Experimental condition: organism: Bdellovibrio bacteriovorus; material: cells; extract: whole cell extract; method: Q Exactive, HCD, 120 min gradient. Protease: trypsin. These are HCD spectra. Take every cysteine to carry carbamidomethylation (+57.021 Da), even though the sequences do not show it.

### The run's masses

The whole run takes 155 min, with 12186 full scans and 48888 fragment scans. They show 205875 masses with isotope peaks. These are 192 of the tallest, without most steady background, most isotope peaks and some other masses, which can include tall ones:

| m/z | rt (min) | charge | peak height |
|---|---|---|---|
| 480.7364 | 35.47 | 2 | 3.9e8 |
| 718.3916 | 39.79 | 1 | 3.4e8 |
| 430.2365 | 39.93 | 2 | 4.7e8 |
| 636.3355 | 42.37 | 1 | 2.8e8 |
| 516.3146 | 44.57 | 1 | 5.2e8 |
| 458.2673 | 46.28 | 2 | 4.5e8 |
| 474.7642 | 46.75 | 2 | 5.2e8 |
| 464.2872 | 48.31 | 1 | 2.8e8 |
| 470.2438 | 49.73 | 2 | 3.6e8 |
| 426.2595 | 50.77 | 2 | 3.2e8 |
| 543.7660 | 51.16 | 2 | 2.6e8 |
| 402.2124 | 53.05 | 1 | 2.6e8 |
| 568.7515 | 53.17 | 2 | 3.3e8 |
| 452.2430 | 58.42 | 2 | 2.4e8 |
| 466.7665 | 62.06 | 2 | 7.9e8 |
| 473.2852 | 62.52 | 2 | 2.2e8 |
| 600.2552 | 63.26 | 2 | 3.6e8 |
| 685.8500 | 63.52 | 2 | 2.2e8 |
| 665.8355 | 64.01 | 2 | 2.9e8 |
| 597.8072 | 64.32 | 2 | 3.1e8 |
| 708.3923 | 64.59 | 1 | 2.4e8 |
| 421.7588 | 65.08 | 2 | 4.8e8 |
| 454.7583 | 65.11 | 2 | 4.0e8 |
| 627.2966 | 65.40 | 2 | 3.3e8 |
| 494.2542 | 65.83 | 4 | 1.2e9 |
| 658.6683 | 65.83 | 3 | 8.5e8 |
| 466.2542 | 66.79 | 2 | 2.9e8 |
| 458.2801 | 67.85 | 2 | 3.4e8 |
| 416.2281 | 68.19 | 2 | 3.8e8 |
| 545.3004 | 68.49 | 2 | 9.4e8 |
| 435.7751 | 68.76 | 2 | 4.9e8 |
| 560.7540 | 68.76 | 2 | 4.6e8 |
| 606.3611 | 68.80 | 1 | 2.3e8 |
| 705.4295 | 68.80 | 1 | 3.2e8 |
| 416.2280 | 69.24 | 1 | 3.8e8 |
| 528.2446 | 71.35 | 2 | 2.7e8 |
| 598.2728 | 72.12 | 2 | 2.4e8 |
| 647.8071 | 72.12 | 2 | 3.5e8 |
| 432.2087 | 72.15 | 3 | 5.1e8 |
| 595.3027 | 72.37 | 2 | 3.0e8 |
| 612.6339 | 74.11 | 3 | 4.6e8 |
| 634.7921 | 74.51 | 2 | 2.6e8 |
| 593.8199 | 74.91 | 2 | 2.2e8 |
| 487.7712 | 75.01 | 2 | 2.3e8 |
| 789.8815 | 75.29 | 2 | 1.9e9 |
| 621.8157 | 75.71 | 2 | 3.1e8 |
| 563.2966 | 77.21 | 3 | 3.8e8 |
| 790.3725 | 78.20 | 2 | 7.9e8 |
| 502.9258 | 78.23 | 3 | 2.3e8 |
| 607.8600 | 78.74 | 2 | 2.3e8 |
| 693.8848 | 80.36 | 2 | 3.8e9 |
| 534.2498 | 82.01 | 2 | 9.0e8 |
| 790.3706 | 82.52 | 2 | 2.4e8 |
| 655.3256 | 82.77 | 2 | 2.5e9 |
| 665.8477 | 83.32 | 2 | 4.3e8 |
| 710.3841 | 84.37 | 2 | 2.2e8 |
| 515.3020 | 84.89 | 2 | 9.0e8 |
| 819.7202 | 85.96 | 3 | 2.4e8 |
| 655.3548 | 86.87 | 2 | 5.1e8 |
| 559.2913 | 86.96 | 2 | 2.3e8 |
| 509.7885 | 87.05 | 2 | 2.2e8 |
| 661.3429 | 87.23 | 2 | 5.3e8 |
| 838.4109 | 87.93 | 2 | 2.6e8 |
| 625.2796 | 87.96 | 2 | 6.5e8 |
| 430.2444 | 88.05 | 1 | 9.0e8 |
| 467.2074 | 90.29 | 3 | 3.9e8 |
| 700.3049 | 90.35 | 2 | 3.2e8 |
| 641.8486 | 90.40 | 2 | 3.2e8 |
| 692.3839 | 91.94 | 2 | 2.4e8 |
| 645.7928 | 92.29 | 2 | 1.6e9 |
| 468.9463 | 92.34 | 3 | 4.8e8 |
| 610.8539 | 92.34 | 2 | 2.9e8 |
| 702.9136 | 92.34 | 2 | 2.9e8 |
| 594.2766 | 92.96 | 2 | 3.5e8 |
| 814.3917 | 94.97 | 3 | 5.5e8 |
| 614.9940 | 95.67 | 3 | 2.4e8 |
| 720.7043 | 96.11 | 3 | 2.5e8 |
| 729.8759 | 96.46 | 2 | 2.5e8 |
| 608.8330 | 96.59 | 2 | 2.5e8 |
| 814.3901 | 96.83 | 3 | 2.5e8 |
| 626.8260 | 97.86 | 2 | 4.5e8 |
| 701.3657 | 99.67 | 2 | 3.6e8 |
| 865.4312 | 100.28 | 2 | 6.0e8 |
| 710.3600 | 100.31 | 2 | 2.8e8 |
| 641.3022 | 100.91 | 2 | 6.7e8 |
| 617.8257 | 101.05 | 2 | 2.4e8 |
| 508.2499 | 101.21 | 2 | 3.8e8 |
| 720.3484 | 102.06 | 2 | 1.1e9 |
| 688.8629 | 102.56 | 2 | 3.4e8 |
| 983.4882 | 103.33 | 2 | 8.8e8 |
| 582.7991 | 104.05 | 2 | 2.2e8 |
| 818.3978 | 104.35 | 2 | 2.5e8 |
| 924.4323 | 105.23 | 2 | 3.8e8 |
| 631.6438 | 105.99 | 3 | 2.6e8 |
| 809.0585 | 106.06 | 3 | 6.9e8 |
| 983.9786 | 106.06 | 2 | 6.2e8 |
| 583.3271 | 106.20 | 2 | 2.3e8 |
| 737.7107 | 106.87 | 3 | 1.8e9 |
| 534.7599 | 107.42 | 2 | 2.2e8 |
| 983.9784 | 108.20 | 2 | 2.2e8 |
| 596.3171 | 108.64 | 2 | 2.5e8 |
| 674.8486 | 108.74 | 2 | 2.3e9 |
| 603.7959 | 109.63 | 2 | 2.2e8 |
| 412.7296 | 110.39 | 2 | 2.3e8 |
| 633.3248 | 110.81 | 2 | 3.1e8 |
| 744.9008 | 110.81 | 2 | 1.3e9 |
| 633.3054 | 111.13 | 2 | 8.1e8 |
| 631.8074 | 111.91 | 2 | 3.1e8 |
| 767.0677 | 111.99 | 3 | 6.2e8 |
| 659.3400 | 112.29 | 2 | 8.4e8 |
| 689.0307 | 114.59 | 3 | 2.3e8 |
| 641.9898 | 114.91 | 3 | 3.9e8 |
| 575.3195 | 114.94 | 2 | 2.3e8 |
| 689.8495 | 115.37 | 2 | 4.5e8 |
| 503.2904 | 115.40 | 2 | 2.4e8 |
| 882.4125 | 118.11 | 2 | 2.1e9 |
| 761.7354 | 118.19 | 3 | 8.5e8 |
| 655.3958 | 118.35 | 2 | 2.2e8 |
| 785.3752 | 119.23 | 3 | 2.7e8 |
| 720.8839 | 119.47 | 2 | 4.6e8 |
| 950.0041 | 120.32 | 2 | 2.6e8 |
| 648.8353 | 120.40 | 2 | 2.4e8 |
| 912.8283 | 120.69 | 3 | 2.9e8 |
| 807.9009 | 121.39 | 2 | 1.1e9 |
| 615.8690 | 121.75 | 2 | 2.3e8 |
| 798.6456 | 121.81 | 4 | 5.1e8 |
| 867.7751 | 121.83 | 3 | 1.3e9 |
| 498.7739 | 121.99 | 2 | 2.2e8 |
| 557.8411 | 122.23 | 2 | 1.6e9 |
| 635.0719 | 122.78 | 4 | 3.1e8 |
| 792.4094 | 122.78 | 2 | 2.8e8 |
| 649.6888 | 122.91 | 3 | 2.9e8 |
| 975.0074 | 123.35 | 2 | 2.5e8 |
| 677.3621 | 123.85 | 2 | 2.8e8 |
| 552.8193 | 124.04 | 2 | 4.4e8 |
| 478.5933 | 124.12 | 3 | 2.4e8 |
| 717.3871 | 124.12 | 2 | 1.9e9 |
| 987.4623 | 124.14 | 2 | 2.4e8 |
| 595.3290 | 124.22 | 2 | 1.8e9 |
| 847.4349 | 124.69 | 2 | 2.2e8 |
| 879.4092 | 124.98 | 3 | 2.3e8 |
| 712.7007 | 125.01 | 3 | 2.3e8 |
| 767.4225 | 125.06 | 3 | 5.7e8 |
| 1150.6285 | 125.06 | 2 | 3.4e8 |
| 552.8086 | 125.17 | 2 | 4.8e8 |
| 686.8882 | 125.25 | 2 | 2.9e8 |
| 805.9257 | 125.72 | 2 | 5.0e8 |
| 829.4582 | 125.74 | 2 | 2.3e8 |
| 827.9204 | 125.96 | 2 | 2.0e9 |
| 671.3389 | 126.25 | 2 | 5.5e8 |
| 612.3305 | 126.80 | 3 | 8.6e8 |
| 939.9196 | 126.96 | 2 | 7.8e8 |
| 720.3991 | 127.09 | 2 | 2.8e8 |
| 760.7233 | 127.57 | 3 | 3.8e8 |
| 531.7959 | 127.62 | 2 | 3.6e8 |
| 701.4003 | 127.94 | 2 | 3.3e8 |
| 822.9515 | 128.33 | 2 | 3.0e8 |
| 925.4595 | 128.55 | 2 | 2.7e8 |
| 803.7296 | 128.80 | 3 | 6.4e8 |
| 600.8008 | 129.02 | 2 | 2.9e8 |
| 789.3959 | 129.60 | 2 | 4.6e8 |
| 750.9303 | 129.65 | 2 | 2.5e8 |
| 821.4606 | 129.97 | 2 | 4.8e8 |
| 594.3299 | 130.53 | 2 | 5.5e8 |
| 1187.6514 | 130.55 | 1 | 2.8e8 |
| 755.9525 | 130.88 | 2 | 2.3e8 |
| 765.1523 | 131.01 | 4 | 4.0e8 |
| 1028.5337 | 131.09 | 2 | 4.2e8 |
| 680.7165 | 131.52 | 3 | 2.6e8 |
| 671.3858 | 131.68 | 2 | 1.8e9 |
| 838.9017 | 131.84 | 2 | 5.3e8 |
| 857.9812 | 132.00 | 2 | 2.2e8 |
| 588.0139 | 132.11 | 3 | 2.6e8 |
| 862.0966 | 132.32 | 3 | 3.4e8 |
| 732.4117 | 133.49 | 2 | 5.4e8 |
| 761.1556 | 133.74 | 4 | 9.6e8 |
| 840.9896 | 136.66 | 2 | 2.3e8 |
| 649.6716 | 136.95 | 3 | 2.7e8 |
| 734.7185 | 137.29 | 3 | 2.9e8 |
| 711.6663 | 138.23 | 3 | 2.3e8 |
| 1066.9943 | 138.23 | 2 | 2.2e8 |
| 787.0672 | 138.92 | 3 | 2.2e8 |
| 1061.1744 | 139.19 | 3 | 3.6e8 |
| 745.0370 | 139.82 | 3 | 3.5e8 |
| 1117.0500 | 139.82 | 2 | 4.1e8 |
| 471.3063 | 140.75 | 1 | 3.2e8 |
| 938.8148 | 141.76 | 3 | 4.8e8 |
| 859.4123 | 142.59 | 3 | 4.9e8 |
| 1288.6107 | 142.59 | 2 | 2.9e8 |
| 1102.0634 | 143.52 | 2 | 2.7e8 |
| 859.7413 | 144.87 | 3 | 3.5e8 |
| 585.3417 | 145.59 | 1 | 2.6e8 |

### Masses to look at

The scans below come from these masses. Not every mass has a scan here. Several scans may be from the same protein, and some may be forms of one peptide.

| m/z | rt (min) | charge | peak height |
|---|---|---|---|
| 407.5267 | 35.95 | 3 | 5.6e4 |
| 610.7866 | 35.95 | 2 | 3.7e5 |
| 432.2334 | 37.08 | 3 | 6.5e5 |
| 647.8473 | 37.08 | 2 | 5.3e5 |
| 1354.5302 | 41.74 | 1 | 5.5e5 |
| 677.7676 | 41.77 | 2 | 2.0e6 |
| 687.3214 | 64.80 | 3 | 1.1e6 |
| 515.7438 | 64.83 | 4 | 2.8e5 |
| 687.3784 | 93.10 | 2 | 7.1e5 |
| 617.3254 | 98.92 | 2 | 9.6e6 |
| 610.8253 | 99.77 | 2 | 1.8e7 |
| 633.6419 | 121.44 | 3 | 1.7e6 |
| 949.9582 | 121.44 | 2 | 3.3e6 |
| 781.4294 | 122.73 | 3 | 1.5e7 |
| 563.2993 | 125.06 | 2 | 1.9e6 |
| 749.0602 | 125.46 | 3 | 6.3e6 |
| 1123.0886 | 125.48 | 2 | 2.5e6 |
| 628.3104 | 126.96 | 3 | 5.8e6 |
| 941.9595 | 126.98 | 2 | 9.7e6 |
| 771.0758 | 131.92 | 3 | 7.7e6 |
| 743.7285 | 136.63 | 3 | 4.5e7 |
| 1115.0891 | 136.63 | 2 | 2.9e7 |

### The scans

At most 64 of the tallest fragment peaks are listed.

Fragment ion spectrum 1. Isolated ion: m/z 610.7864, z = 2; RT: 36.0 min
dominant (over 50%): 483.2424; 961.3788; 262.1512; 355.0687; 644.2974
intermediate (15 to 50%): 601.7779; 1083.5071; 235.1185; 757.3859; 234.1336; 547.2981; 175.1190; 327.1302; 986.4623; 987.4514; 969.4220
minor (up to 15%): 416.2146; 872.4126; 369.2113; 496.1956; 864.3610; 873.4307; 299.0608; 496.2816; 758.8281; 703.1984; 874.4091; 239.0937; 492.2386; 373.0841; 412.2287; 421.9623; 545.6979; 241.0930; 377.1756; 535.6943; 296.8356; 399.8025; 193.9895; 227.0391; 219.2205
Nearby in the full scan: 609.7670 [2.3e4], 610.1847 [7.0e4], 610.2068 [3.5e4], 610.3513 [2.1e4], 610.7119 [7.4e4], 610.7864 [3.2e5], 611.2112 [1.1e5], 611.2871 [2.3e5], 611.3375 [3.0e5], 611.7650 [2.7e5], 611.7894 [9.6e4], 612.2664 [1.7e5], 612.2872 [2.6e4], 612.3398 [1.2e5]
First choice: HPNDIPENER, 99%
Ions assigned:
- 175.1190: y1
- 644.2974: y5
- 757.3859: y6
- 872.4126: y7
- 986.4623: y8
- 1083.5071: y9
- 235.1185: b2
- 969.4220: y8-NH3
- 601.7779: precursor-H2O^2
- 327.1302: int(PND)

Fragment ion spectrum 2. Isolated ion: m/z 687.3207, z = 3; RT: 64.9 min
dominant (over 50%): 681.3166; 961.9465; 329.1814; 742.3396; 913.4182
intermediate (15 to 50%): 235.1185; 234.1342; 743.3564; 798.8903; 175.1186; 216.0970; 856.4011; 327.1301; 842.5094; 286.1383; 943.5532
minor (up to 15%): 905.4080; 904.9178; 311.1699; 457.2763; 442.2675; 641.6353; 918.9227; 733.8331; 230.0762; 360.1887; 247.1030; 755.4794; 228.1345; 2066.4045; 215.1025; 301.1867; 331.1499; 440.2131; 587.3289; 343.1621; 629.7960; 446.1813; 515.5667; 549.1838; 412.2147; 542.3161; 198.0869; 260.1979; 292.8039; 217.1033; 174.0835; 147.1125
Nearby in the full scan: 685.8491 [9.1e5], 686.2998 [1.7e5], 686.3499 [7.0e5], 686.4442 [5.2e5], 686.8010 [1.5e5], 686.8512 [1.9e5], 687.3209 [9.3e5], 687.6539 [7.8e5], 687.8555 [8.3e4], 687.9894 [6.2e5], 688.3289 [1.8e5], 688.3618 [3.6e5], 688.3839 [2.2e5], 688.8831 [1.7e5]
First choice: HPNDIPENERDYYLER, 90%
Ions assigned:
- 175.1186: y1
- 742.3396: y11^2
- 798.8903: y12^2
- 856.4011: y13^2
- 913.4182: y14^2
- 961.9465: y15^2
- 641.6353: y15^3
- 235.1185: b2
- 733.8331: y11-NH3^2
- 331.1499: b3-H2O
- 446.1813: b4-H2O
- 681.3166: precursor-H2O^3
- 230.0762: int(ND)
- 327.1301: int(PND)
- 343.1621: int(NDI)
- 440.2131: int(PNDI)

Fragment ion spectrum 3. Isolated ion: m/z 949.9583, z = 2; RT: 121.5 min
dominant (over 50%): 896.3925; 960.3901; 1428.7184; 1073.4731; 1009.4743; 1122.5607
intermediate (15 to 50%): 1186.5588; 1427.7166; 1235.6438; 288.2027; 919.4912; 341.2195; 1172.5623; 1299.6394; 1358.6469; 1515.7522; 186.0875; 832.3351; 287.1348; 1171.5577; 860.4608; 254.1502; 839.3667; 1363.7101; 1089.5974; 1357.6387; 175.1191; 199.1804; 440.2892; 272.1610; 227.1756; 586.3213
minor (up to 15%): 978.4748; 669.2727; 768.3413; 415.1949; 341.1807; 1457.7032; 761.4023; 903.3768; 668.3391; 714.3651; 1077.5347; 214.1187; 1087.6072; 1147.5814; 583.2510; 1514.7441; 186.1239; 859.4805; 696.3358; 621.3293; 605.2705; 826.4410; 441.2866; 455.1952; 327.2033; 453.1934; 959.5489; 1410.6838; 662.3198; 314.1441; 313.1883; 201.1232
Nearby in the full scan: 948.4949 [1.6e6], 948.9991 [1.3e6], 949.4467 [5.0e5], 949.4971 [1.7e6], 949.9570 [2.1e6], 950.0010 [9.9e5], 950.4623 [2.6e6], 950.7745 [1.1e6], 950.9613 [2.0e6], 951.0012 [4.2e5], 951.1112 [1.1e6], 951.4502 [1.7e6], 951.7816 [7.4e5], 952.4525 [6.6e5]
First choice: GQTGQQLLLGAYSEM(ox)MR, 50%; alternatively GQTGQQLLLGAYSEMM(ox)R, 45%
Ions assigned, taking the likeliest candidate:
- 175.1191: y1
- 453.1934: y3
- 669.2727: y5
- 832.3351: y6
- 903.3768: y7
- 960.3901: y8
- 1073.4731: y9
- 1186.5588: y10
- 1299.6394: y11
- 1427.7166: y12
- 714.3651: y12^2
- 186.0875: b2
- 287.1348: b3
- 826.4410: b8
- 605.2705: y5-CH4SO
- 839.3667: y7-CH4SO
- 896.3925: y8-CH4SO
- 1009.4743: y9-CH4SO
- 1122.5607: y10-CH4SO
- 1235.6438: y11-CH4SO
- 1363.7101: y12-CH4SO
- 1410.6838: y12-NH3
- 455.1952: b5-NH3
- 583.2510: b6-NH3
- 696.3358: b7-NH3
- 1428.7184: b14-H2O
- 314.1441: int(GQQ)
- 415.1949: int(QTGQ)

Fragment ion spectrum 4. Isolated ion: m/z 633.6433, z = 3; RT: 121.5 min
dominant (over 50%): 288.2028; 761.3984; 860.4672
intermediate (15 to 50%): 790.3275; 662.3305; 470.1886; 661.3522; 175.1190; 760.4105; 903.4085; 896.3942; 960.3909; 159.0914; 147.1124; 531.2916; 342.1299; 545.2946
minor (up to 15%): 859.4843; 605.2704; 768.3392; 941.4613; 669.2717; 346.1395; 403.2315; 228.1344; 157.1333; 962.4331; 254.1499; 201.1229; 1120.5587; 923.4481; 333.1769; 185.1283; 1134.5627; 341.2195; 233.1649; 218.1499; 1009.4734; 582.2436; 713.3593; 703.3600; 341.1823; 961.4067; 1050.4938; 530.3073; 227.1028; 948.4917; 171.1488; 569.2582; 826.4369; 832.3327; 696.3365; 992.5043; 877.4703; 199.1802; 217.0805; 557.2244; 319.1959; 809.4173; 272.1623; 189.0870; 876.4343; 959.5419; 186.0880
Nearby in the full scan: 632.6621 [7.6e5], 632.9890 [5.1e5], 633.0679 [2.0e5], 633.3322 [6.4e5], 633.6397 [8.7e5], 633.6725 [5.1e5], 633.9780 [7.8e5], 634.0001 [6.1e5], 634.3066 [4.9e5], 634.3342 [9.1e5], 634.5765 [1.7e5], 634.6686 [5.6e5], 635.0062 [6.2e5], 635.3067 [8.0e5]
First choice: GQTGQQLLLGAYSEM(ox)MR, 45%; alternatively GQTGQQLLLGAYSEMM(ox)R, 40%
Ions assigned, taking the likeliest candidate:
- 175.1190: y1
- 227.1028: y3^2
- 582.2436: y4
- 669.2717: y5
- 832.3327: y6
- 960.3909: y8
- 186.0880: b2
- 713.3593: b7
- 826.4369: b8
- 605.2704: y5-CH4SO
- 768.3392: y6-CH4SO
- 896.3942: y8-CH4SO
- 1009.4734: y9-CH4SO
- 696.3365: b7-NH3
- 809.4173: b8-NH3

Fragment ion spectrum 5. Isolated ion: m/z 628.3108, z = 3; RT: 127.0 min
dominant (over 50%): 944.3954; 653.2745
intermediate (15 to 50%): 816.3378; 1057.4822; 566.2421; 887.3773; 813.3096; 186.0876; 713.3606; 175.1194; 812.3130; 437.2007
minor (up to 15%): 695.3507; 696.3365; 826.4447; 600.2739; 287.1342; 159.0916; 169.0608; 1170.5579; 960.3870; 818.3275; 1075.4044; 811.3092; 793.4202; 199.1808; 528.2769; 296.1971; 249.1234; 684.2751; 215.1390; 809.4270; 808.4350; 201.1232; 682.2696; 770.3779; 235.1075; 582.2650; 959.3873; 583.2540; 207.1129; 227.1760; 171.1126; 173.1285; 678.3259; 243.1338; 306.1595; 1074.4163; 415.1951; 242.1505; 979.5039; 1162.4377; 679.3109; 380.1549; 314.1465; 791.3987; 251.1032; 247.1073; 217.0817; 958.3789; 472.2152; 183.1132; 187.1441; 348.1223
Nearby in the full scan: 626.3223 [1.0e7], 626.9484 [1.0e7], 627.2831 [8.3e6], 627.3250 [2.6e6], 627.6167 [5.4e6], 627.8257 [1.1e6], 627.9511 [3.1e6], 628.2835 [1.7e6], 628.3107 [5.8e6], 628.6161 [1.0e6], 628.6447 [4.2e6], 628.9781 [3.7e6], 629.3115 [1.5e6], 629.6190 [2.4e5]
First choice: GQTGQQLLLGAYSEMMR, 99%
Ions assigned:
- 175.1194: y1
- 306.1595: y2
- 437.2007: y3
- 566.2421: y4
- 653.2745: y5
- 816.3378: y6
- 887.3773: y7
- 944.3954: y8
- 1057.4822: y9
- 1170.5579: y10
- 186.0876: b2
- 287.1342: b3
- 472.2152: b5
- 600.2739: b6
- 713.3606: b7
- 826.4447: b8
- 169.0608: b2-NH3
- 582.2650: b6-H2O
- 695.3507: b7-H2O
- 696.3365: b7-NH3
- 808.4350: b8-H2O
- 171.1126: int(LG)
- 199.1808: int(LL-CO)
- 207.1129: int(AY-CO)
- 217.0817: int(SE)
- 227.1760: int(LL)
- 235.1075: int(AY)
- 242.1505: int(QL)
- 251.1032: int(YS)
- 314.1465: int(GQQ)
- 348.1223: int(SEM)
- 415.1951: int(QTGQ)

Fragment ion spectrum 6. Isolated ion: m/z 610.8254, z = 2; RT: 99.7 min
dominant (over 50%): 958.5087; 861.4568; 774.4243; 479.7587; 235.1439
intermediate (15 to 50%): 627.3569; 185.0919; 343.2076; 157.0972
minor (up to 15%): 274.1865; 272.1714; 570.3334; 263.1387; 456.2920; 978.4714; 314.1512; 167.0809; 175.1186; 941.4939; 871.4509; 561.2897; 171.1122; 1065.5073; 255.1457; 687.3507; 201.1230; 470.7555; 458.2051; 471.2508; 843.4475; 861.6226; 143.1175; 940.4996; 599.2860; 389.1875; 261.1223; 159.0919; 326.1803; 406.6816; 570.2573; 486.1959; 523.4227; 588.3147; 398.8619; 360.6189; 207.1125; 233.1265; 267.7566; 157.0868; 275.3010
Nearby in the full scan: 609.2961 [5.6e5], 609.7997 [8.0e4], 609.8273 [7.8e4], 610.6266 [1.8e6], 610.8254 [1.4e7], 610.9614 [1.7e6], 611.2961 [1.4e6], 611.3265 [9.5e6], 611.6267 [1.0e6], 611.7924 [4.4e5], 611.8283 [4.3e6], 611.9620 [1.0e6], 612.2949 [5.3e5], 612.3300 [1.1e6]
First choice: VYPSFGNLAPR, 99%
Ions assigned:
- 175.1186: y1
- 272.1714: y2
- 343.2076: y3
- 456.2920: y4
- 570.3334: y5
- 627.3569: y6
- 774.4243: y7
- 861.4568: y8
- 958.5087: y9
- 479.7587: y9^2
- 561.2897: y10^2
- 263.1387: b2
- 255.1457: y2-NH3
- 326.1803: y3-NH3
- 843.4475: y8-H2O
- 940.4996: y9-H2O
- 470.7555: y9-H2O^2
- 235.1439: a2
- 157.0972: int(PS-CO)
- 167.0809: int(PS-H2O)
- 185.0919: int(PS)
- 233.1265: int(YP-CO)
- 261.1223: int(YP)

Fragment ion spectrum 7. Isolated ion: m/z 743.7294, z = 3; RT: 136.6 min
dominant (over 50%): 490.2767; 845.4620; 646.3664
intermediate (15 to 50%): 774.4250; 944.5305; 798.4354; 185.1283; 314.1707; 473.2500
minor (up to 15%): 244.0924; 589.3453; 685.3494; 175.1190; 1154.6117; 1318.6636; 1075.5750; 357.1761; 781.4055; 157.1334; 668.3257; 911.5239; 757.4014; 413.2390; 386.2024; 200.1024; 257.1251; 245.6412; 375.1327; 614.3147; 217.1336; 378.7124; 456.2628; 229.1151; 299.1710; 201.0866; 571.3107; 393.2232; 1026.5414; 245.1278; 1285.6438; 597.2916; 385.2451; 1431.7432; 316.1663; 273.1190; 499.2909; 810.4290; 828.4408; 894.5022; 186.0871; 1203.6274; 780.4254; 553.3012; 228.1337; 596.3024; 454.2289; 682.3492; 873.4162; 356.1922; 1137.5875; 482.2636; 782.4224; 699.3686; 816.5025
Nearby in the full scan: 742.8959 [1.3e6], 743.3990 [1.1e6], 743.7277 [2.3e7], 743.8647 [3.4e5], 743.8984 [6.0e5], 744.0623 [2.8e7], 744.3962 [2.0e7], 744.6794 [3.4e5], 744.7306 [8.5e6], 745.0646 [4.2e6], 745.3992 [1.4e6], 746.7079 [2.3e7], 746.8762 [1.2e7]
First choice: LAEVSANIIDQMVAQGVPFAR, 99%
Ions assigned:
- 175.1190: y1
- 393.2232: y3
- 490.2767: y4
- 245.6412: y4^2
- 589.3453: y5
- 646.3664: y6
- 774.4250: y7
- 845.4620: y8
- 944.5305: y9
- 1075.5750: y10
- 1203.6274: y11
- 1318.6636: y12
- 1431.7432: y13
- 682.3492: y19^3
- 185.1283: b2
- 314.1707: b3
- 413.2390: b4
- 571.3107: b6
- 685.3494: b7
- 798.4354: b8
- 911.5239: b9
- 1026.5414: b10
- 1154.6117: b11
- 1285.6438: b12
- 473.2500: y4-NH3
- 757.4014: y7-NH3
- 828.4408: y8-NH3
- 482.2636: b5-H2O
- 553.3012: b6-H2O
- 668.3257: b7-NH3
- 780.4254: b8-H2O
- 781.4055: b8-NH3
- 1137.5875: b11-NH3
- 157.1334: a2
- 385.2451: a4
- 186.0871: int(AN)
- 200.1024: int(AQ)
- 201.0866: int(AE)
- 217.1336: int(PF-CO)
- 228.1337: int(NI)
- 244.0924: int(DQ)
- 245.1278: int(PF)
- 257.1251: int(AQG)
- 273.1190: int(SAN)
- 299.1710: int(ANI)
- 316.1663: int(PFA)
- 356.1922: int(VAQG)
- 357.1761: int(IDQ)
- 375.1327: int(DQM)
- 386.2024: int(SANI)

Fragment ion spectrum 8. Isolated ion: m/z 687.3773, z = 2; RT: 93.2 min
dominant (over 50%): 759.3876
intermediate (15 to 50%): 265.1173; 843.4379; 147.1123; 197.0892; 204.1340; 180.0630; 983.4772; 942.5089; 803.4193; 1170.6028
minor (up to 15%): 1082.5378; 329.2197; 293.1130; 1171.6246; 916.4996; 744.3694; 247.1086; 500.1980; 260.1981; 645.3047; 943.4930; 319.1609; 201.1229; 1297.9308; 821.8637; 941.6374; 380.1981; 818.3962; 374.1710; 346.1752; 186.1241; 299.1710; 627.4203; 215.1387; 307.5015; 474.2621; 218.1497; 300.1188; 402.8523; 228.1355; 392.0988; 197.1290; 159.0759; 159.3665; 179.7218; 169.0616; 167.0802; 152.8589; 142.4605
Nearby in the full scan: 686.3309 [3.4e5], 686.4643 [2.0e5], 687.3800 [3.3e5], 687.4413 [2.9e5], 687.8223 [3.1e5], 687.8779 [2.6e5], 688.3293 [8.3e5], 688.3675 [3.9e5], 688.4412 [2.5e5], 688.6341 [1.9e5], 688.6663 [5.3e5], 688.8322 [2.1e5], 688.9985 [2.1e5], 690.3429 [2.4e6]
First choice: REMLDVVVIDGK, 99%
Ions assigned:
- 147.1123: y1
- 204.1340: y2
- 319.1609: y3
- 645.3047: b5
- 744.3694: b6
- 843.4379: b7
- 942.5089: b8
- 186.1241: y2-H2O
- 374.1710: int(EML)

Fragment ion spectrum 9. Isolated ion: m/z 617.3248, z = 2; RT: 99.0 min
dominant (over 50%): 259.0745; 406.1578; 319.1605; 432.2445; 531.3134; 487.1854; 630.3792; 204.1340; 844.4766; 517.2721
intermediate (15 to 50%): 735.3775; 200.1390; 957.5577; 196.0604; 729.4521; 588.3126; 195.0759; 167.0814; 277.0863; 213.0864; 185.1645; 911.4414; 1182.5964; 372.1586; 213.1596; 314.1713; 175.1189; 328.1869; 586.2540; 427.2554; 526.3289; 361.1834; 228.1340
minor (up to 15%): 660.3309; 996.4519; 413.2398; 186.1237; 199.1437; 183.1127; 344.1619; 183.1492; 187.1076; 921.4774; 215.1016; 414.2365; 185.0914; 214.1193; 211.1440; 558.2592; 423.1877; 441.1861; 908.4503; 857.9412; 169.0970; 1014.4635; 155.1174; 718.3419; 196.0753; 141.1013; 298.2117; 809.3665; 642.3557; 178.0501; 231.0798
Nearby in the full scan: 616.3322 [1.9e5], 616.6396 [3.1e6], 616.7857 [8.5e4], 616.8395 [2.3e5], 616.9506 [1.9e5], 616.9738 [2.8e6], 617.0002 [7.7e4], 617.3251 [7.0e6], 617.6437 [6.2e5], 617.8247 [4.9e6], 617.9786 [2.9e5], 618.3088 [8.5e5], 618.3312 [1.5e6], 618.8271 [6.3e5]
First choice: EM(ox)LDVVVIDGK, 99%
Ions assigned:
- 204.1340: y2
- 319.1605: y3
- 432.2445: y4
- 531.3134: y5
- 630.3792: y6
- 729.4521: y7
- 844.4766: y8
- 957.5577: y9
- 277.0863: b2
- 186.1237: y2-H2O
- 187.1076: y2-NH3
- 414.2365: y4-H2O
- 213.0864: b2-CH4SO
- 259.0745: b2-H2O
- 372.1586: b3-H2O
- 487.1854: b4-H2O
- 586.2540: b5-H2O
- 185.1645: int(VI-CO)
- 199.1437: int(VV)
- 213.1596: int(VI)
- 215.1016: int(DV)
- 298.2117: int(VVV)
- 314.1713: int(DVV)
- 328.1869: int(LDV)
- 413.2398: int(DVVV)
- 427.2554: int(LDVV)

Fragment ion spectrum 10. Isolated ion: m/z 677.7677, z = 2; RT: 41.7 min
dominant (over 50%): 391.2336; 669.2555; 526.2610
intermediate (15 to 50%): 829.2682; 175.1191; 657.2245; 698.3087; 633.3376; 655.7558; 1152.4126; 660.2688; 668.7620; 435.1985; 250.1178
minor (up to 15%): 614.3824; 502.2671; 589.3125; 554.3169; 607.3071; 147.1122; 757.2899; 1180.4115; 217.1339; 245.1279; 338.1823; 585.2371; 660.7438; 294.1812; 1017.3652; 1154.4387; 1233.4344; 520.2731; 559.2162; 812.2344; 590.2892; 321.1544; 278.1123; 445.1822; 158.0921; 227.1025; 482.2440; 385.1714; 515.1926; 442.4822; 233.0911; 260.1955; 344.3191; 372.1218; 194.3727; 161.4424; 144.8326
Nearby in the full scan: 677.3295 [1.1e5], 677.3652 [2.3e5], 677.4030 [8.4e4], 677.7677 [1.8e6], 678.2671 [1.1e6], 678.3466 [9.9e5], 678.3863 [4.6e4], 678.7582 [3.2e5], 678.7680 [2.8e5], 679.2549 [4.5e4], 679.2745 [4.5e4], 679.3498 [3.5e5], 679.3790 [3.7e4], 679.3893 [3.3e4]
First choice: NYQNDGDSTYR plus a sodium ion in place of a proton (+21.982 Da), site not determined, 90%
Ions assigned:
- 175.1191: y1
- 338.1823: y2
- 526.2610: y4
- 698.3087: y6
- 278.1123: b2
- 657.2245: b5
- 829.2682: b7
- 1017.3652: b9
- 1180.4115: b10
- 158.0921: y1-NH3
- 812.2344: b7-NH3
- 250.1178: a2
- 1152.4126: a10
- 668.7620: precursor-H2O^2
- 669.2555: precursor-NH3^2

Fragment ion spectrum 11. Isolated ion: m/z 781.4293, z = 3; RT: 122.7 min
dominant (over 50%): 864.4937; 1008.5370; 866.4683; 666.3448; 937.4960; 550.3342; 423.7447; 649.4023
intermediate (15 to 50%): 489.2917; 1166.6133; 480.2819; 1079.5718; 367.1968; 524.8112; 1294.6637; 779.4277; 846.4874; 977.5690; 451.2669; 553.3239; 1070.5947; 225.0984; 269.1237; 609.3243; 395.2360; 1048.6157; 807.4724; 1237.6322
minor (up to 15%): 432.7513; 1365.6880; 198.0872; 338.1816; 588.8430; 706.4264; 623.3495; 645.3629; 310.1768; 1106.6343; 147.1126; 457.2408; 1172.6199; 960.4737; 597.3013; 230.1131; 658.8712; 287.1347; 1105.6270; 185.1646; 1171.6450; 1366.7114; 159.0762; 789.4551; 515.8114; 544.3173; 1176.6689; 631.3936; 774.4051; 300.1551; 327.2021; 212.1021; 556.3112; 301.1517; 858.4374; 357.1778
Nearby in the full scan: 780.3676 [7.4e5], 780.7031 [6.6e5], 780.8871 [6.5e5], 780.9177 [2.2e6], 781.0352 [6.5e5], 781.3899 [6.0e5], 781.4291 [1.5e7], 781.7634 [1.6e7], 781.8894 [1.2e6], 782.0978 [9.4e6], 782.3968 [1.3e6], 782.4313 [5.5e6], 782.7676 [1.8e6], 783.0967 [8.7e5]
First choice: HSIIVVGTGLAGASAAASLGELGYK, 99%
Ions assigned:
- 147.1126: y1
- 310.1768: y2
- 367.1968: y3
- 480.2819: y4
- 609.3243: y5
- 666.3448: y6
- 779.4277: y7
- 866.4683: y8
- 937.4960: y9
- 1008.5370: y10
- 1079.5718: y11
- 1166.6133: y12
- 1237.6322: y13
- 1294.6637: y14
- 1365.6880: y15
- 225.0984: b2
- 338.1816: b3
- 451.2669: b4
- 550.3342: b5
- 649.4023: b6
- 706.4264: b7
- 807.4724: b8
- 864.4937: b9
- 432.7513: b9^2
- 977.5690: b10
- 489.2917: b10^2
- 1048.6157: b11
- 524.8112: b11^2
- 1105.6270: b12
- 553.3239: b12^2
- 1176.6689: b13
- 588.8430: b13^2
- 631.3936: b6-H2O
- 789.4551: b8-H2O
- 395.2360: b8-H2O^2
- 846.4874: b9-H2O
- 423.7447: b9-H2O^2
- 515.8114: b11-H2O^2
- 544.3173: b12-H2O^2
- 623.3495: b14-H2O^2
- 658.8712: b15-H2O^2
- 1171.6450: precursor^2
- 159.0762: int(GT)
- 212.1021: int(ASA-H2O)
- 230.1131: int(ASA)
- 287.1347: int(AGAS)
- 300.1551: int(LGE)
- 301.1517: int(ASAA)
- 357.1778: int(GELG)
- 1106.6343: b12 M+1

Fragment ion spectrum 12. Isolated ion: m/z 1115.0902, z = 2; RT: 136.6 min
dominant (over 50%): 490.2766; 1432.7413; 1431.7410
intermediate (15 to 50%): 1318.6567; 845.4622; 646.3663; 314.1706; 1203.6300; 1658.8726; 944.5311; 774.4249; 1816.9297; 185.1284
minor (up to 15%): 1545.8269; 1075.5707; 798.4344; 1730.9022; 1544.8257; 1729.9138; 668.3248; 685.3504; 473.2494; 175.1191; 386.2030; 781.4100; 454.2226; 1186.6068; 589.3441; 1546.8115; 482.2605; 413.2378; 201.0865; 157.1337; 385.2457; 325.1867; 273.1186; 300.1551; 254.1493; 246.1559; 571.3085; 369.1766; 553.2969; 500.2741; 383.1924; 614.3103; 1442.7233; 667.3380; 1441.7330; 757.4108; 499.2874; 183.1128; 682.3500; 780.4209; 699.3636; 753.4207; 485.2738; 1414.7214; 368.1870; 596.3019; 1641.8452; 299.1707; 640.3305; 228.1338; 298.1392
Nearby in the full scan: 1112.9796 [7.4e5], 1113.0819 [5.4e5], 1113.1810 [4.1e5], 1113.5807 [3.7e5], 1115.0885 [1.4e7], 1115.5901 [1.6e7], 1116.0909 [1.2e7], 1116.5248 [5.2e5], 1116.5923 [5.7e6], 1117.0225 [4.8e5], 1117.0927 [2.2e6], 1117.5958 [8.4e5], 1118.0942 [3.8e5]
The same neutral mass as scan 7, at another charge and at about the same time. Shared peaks include that scan's y6, y7, y8, y9, y10, y11, y12 and y13.
First choice: LAEVSANIIDQMVAQGVPFAR, 99%
Ions assigned:
- 175.1191: y1
- 246.1559: y2
- 490.2766: y4
- 589.3441: y5
- 646.3663: y6
- 774.4249: y7
- 845.4622: y8
- 944.5311: y9
- 1075.5707: y10
- 1203.6300: y11
- 1318.6567: y12
- 1431.7410: y13
- 1544.8257: y14
- 1658.8726: y15
- 1729.9138: y16
- 1816.9297: y17
- 185.1284: b2
- 314.1706: b3
- 413.2378: b4
- 500.2741: b5
- 571.3085: b6
- 685.3504: b7
- 798.4344: b8
- 473.2494: y4-NH3
- 1186.6068: y11-NH3
- 1414.7214: y13-NH3
- 1641.8452: y15-NH3
- 482.2605: b5-H2O
- 553.2969: b6-H2O
- 667.3380: b7-H2O
- 668.3248: b7-NH3
- 780.4209: b8-H2O
- 781.4100: b8-NH3
- 157.1337: a2
- 385.2457: a4
- 201.0865: int(AE)
- 228.1338: int(NI)
- 254.1493: int(GVP)
- 273.1186: int(SAN)
- 299.1707: int(ANI)
- 300.1551: int(AEV)
- 386.2030: int(SANI)
- 1432.7413: y13 M+1
- 1545.8269: y14 M+1

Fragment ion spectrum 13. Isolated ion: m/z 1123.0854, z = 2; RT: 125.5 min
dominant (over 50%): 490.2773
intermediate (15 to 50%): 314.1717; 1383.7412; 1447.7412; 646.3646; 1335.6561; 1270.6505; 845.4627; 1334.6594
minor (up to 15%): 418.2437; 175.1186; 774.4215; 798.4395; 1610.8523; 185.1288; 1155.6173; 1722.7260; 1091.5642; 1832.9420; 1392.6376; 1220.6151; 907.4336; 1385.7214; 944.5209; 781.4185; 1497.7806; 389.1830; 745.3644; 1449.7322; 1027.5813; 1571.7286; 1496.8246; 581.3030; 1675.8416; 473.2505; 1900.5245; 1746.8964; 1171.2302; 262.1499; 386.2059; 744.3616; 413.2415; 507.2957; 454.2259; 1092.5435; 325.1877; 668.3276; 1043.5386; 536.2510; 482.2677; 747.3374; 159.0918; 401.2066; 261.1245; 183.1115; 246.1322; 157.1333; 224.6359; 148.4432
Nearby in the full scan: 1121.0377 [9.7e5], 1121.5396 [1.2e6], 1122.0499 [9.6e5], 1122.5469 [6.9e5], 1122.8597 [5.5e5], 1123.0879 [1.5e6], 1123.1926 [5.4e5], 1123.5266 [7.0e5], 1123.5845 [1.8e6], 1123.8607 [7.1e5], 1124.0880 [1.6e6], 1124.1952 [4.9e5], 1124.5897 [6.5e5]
Compared with scan 7, the neutral mass is about 15.99 Da heavier. Recurring here: that scan's b4, b8, y1, y4, y6, y7, y8 and y9. Moved by the same mass: that scan's y10 to 1091.5642, y12 to 1334.6594, y13 to 1447.7412.
First choice: LAEVSANIIDQM(ox)VAQGVPFAR, 99%
Ions assigned:
- 175.1186: y1
- 490.2773: y4
- 646.3646: y6
- 774.4215: y7
- 845.4627: y8
- 944.5209: y9
- 1091.5642: y10
- 1334.6594: y12
- 1447.7412: y13
- 1832.9420: y17
- 185.1288: b2
- 314.1717: b3
- 413.2415: b4
- 798.4395: b8
- 473.2505: y4-NH3
- 1270.6505: y12-CH4SO
- 1383.7412: y13-CH4SO
- 1496.8246: y14-CH4SO
- 482.2677: b5-H2O
- 668.3276: b7-NH3
- 781.4185: b8-NH3
- 157.1333: a2
- 386.2059: int(SANI)
- 1335.6561: y12 M+1

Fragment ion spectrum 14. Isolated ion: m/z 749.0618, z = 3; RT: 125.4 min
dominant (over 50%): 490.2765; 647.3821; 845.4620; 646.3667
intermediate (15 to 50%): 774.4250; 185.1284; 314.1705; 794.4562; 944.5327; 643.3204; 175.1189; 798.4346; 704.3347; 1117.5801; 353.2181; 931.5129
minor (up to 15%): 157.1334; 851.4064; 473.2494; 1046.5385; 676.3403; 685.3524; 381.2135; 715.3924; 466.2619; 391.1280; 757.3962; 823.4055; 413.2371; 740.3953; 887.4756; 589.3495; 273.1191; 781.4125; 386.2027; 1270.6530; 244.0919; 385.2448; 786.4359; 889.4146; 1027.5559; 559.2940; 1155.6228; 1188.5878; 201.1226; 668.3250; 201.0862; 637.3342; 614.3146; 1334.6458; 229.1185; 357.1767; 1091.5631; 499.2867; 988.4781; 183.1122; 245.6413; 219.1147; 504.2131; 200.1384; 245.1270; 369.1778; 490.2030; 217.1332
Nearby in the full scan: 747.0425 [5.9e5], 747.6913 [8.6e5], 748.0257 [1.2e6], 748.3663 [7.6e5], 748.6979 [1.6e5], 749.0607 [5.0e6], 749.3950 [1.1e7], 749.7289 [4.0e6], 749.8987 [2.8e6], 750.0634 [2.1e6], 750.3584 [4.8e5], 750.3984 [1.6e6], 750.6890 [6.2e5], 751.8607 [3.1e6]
The same neutral mass as scan 13, at another charge and at about the same time. The peaks in common include scan 13's y1, y4, y6, y7, y8, y9, y10 and y12.
First choice: LAEVSANIIDQM(ox)VAQGVPFAR, 99%
Ions assigned:
- 175.1189: y1
- 490.2765: y4
- 245.6413: y4^2
- 589.3495: y5
- 646.3667: y6
- 774.4250: y7
- 845.4620: y8
- 944.5327: y9
- 1091.5631: y10
- 1334.6458: y12
- 185.1284: b2
- 314.1705: b3
- 413.2371: b4
- 685.3524: b7
- 798.4346: b8
- 473.2494: y4-NH3
- 757.3962: y7-NH3
- 1155.6228: y11-CH4SO
- 1270.6530: y12-CH4SO
- 668.3250: b7-NH3
- 781.4125: b8-NH3
- 157.1334: a2
- 385.2448: a4
- 201.0862: int(AE)
- 201.1226: int(EV-CO)
- 217.1332: int(PF-CO)
- 219.1147: int(FA)
- 229.1185: int(EV)
- 244.0919: int(DQ)
- 245.1270: int(PF)
- 273.1191: int(SAN)
- 357.1767: int(IDQ)
- 386.2027: int(SANI)
- 391.1280: int(DQM(ox))
- 504.2131: int(IDQM(ox))

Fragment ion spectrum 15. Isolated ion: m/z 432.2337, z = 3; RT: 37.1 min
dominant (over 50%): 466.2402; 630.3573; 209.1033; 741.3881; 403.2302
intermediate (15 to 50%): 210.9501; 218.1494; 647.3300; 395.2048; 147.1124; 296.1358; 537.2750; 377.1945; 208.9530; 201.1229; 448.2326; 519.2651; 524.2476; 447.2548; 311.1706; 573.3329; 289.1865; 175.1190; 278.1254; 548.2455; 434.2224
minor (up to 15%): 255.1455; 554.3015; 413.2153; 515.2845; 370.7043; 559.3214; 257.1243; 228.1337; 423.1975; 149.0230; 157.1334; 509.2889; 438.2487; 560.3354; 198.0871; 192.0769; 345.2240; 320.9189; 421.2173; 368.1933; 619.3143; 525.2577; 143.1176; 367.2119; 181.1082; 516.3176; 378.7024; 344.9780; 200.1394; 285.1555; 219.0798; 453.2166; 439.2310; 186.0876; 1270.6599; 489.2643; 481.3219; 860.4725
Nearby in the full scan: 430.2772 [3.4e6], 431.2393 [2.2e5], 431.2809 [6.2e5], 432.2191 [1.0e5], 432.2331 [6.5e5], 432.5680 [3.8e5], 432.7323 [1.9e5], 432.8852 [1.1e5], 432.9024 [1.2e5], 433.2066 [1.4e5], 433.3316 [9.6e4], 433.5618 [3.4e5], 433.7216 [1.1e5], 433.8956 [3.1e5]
First choice: AHSVAAQGGINAAK, 99%
Ions assigned:
- 147.1124: y1
- 218.1494: y2
- 289.1865: y3
- 403.2302: y4
- 516.3176: y5
- 573.3329: y6
- 630.3573: y7
- 209.1033: b2
- 296.1358: b3
- 395.2048: b4
- 466.2402: b5
- 537.2750: b6
- 200.1394: y2-H2O
- 201.1229: y2-NH3
- 741.3881: y8-NH3
- 278.1254: b3-H2O
- 377.1945: b4-H2O
- 448.2326: b5-H2O
- 519.2651: b6-H2O
- 647.3300: b7-H2O
- 181.1082: a2
- 438.2487: a5
- 186.0876: int(QG)
- 228.1337: int(IN)
- 257.1243: int(AQG)
- 285.1555: int(GIN)

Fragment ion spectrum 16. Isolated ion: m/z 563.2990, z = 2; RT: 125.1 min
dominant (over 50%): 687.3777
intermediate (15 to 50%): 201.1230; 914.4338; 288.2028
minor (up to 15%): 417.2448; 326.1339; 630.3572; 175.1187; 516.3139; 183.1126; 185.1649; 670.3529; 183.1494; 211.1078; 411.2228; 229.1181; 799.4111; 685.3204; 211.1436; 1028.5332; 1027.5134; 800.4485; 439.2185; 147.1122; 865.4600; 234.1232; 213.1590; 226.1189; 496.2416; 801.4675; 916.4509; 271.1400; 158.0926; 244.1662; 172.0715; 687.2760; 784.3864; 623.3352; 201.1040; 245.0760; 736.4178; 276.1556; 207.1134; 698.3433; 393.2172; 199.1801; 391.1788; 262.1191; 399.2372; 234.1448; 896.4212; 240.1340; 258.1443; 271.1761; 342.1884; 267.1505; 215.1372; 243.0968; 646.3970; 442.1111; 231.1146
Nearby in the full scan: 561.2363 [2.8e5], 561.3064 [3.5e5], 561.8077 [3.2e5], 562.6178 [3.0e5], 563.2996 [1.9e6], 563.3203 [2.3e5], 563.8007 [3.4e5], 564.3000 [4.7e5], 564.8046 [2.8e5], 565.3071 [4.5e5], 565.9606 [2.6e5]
First choice: (pyro)-QVDIGNVELR, 99%
Ions assigned:
- 175.1187: y1
- 288.2028: y2
- 417.2448: y3
- 516.3139: y4
- 630.3572: y5
- 687.3777: y6
- 211.1078: b2
- 326.1339: b3
- 439.2185: b4
- 496.2416: b5
- 158.0926: y1-NH3
- 271.1761: y2-NH3
- 399.2372: y3-H2O
- 670.3529: y6-NH3
- 183.1126: a2
- 411.2228: a4
- 172.0715: int(GN)
- 201.1230: int(DI-CO)
- 229.1181: int(DI)
- 271.1400: int(GNV)

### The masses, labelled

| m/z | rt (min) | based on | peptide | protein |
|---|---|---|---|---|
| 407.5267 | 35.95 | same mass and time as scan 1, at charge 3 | HPNDIPENER | sdhA |
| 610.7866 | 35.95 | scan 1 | HPNDIPENER | sdhA |
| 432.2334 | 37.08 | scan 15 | AHSVAAQGGINAAK | sdhA |
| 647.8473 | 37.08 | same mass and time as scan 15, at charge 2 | AHSVAAQGGINAAK | sdhA |
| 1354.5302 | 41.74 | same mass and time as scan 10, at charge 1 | NYQNDGDSTYR with a sodium ion in place of a proton (+21.982 Da); the site is not settled | sdhA |
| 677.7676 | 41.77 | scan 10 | NYQNDGDSTYR, carrying a sodium ion in place of a proton (+21.982 Da) at an undetermined site | sdhA |
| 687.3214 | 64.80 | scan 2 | HPNDIPENERDYYLER | sdhA |
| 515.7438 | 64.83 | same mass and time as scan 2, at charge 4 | HPNDIPENERDYYLER | sdhA |
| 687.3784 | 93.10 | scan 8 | REMLDVVVIDGK | sdhA |
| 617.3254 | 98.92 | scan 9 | EM(ox)LDVVVIDGK | sdhA |
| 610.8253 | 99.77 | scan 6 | VYPSFGNLAPR | sdhA |
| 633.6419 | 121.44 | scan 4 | GQTGQQLLLGAYSEM(ox)MR (site uncertain) | sdhA |
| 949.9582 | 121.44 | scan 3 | GQTGQQLLLGAYSEM(ox)MR (site uncertain) | sdhA |
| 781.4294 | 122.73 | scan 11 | HSIIVVGTGLAGASAAASLGELGYK | sdhA |
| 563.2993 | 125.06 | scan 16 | (pyro)-QVDIGNVELR | sdhA |
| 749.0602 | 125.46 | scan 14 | LAEVSANIIDQM(ox)VAQGVPFAR | sdhA |
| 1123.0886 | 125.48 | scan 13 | LAEVSANIIDQM(ox)VAQGVPFAR | sdhA |
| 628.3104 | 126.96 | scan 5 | GQTGQQLLLGAYSEMMR | sdhA |
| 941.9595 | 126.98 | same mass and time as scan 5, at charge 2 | GQTGQQLLLGAYSEMMR | sdhA |
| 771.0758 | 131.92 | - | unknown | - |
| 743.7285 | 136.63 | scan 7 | LAEVSANIIDQMVAQGVPFAR | sdhA |
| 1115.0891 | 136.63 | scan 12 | LAEVSANIIDQMVAQGVPFAR | sdhA |

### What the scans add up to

- Scans 1, 2, 3, 4, 5, 6, 7, 8, 9, 10, 11, 12, 13, 14, 15 and 16: 11 peptides of succinate dehydrogenase (sdhA, Q6MRQ0). These scans cover residues 36-60, 73-97, 118-138, 162-188, 191-202 and 306-332 of its 638 residues.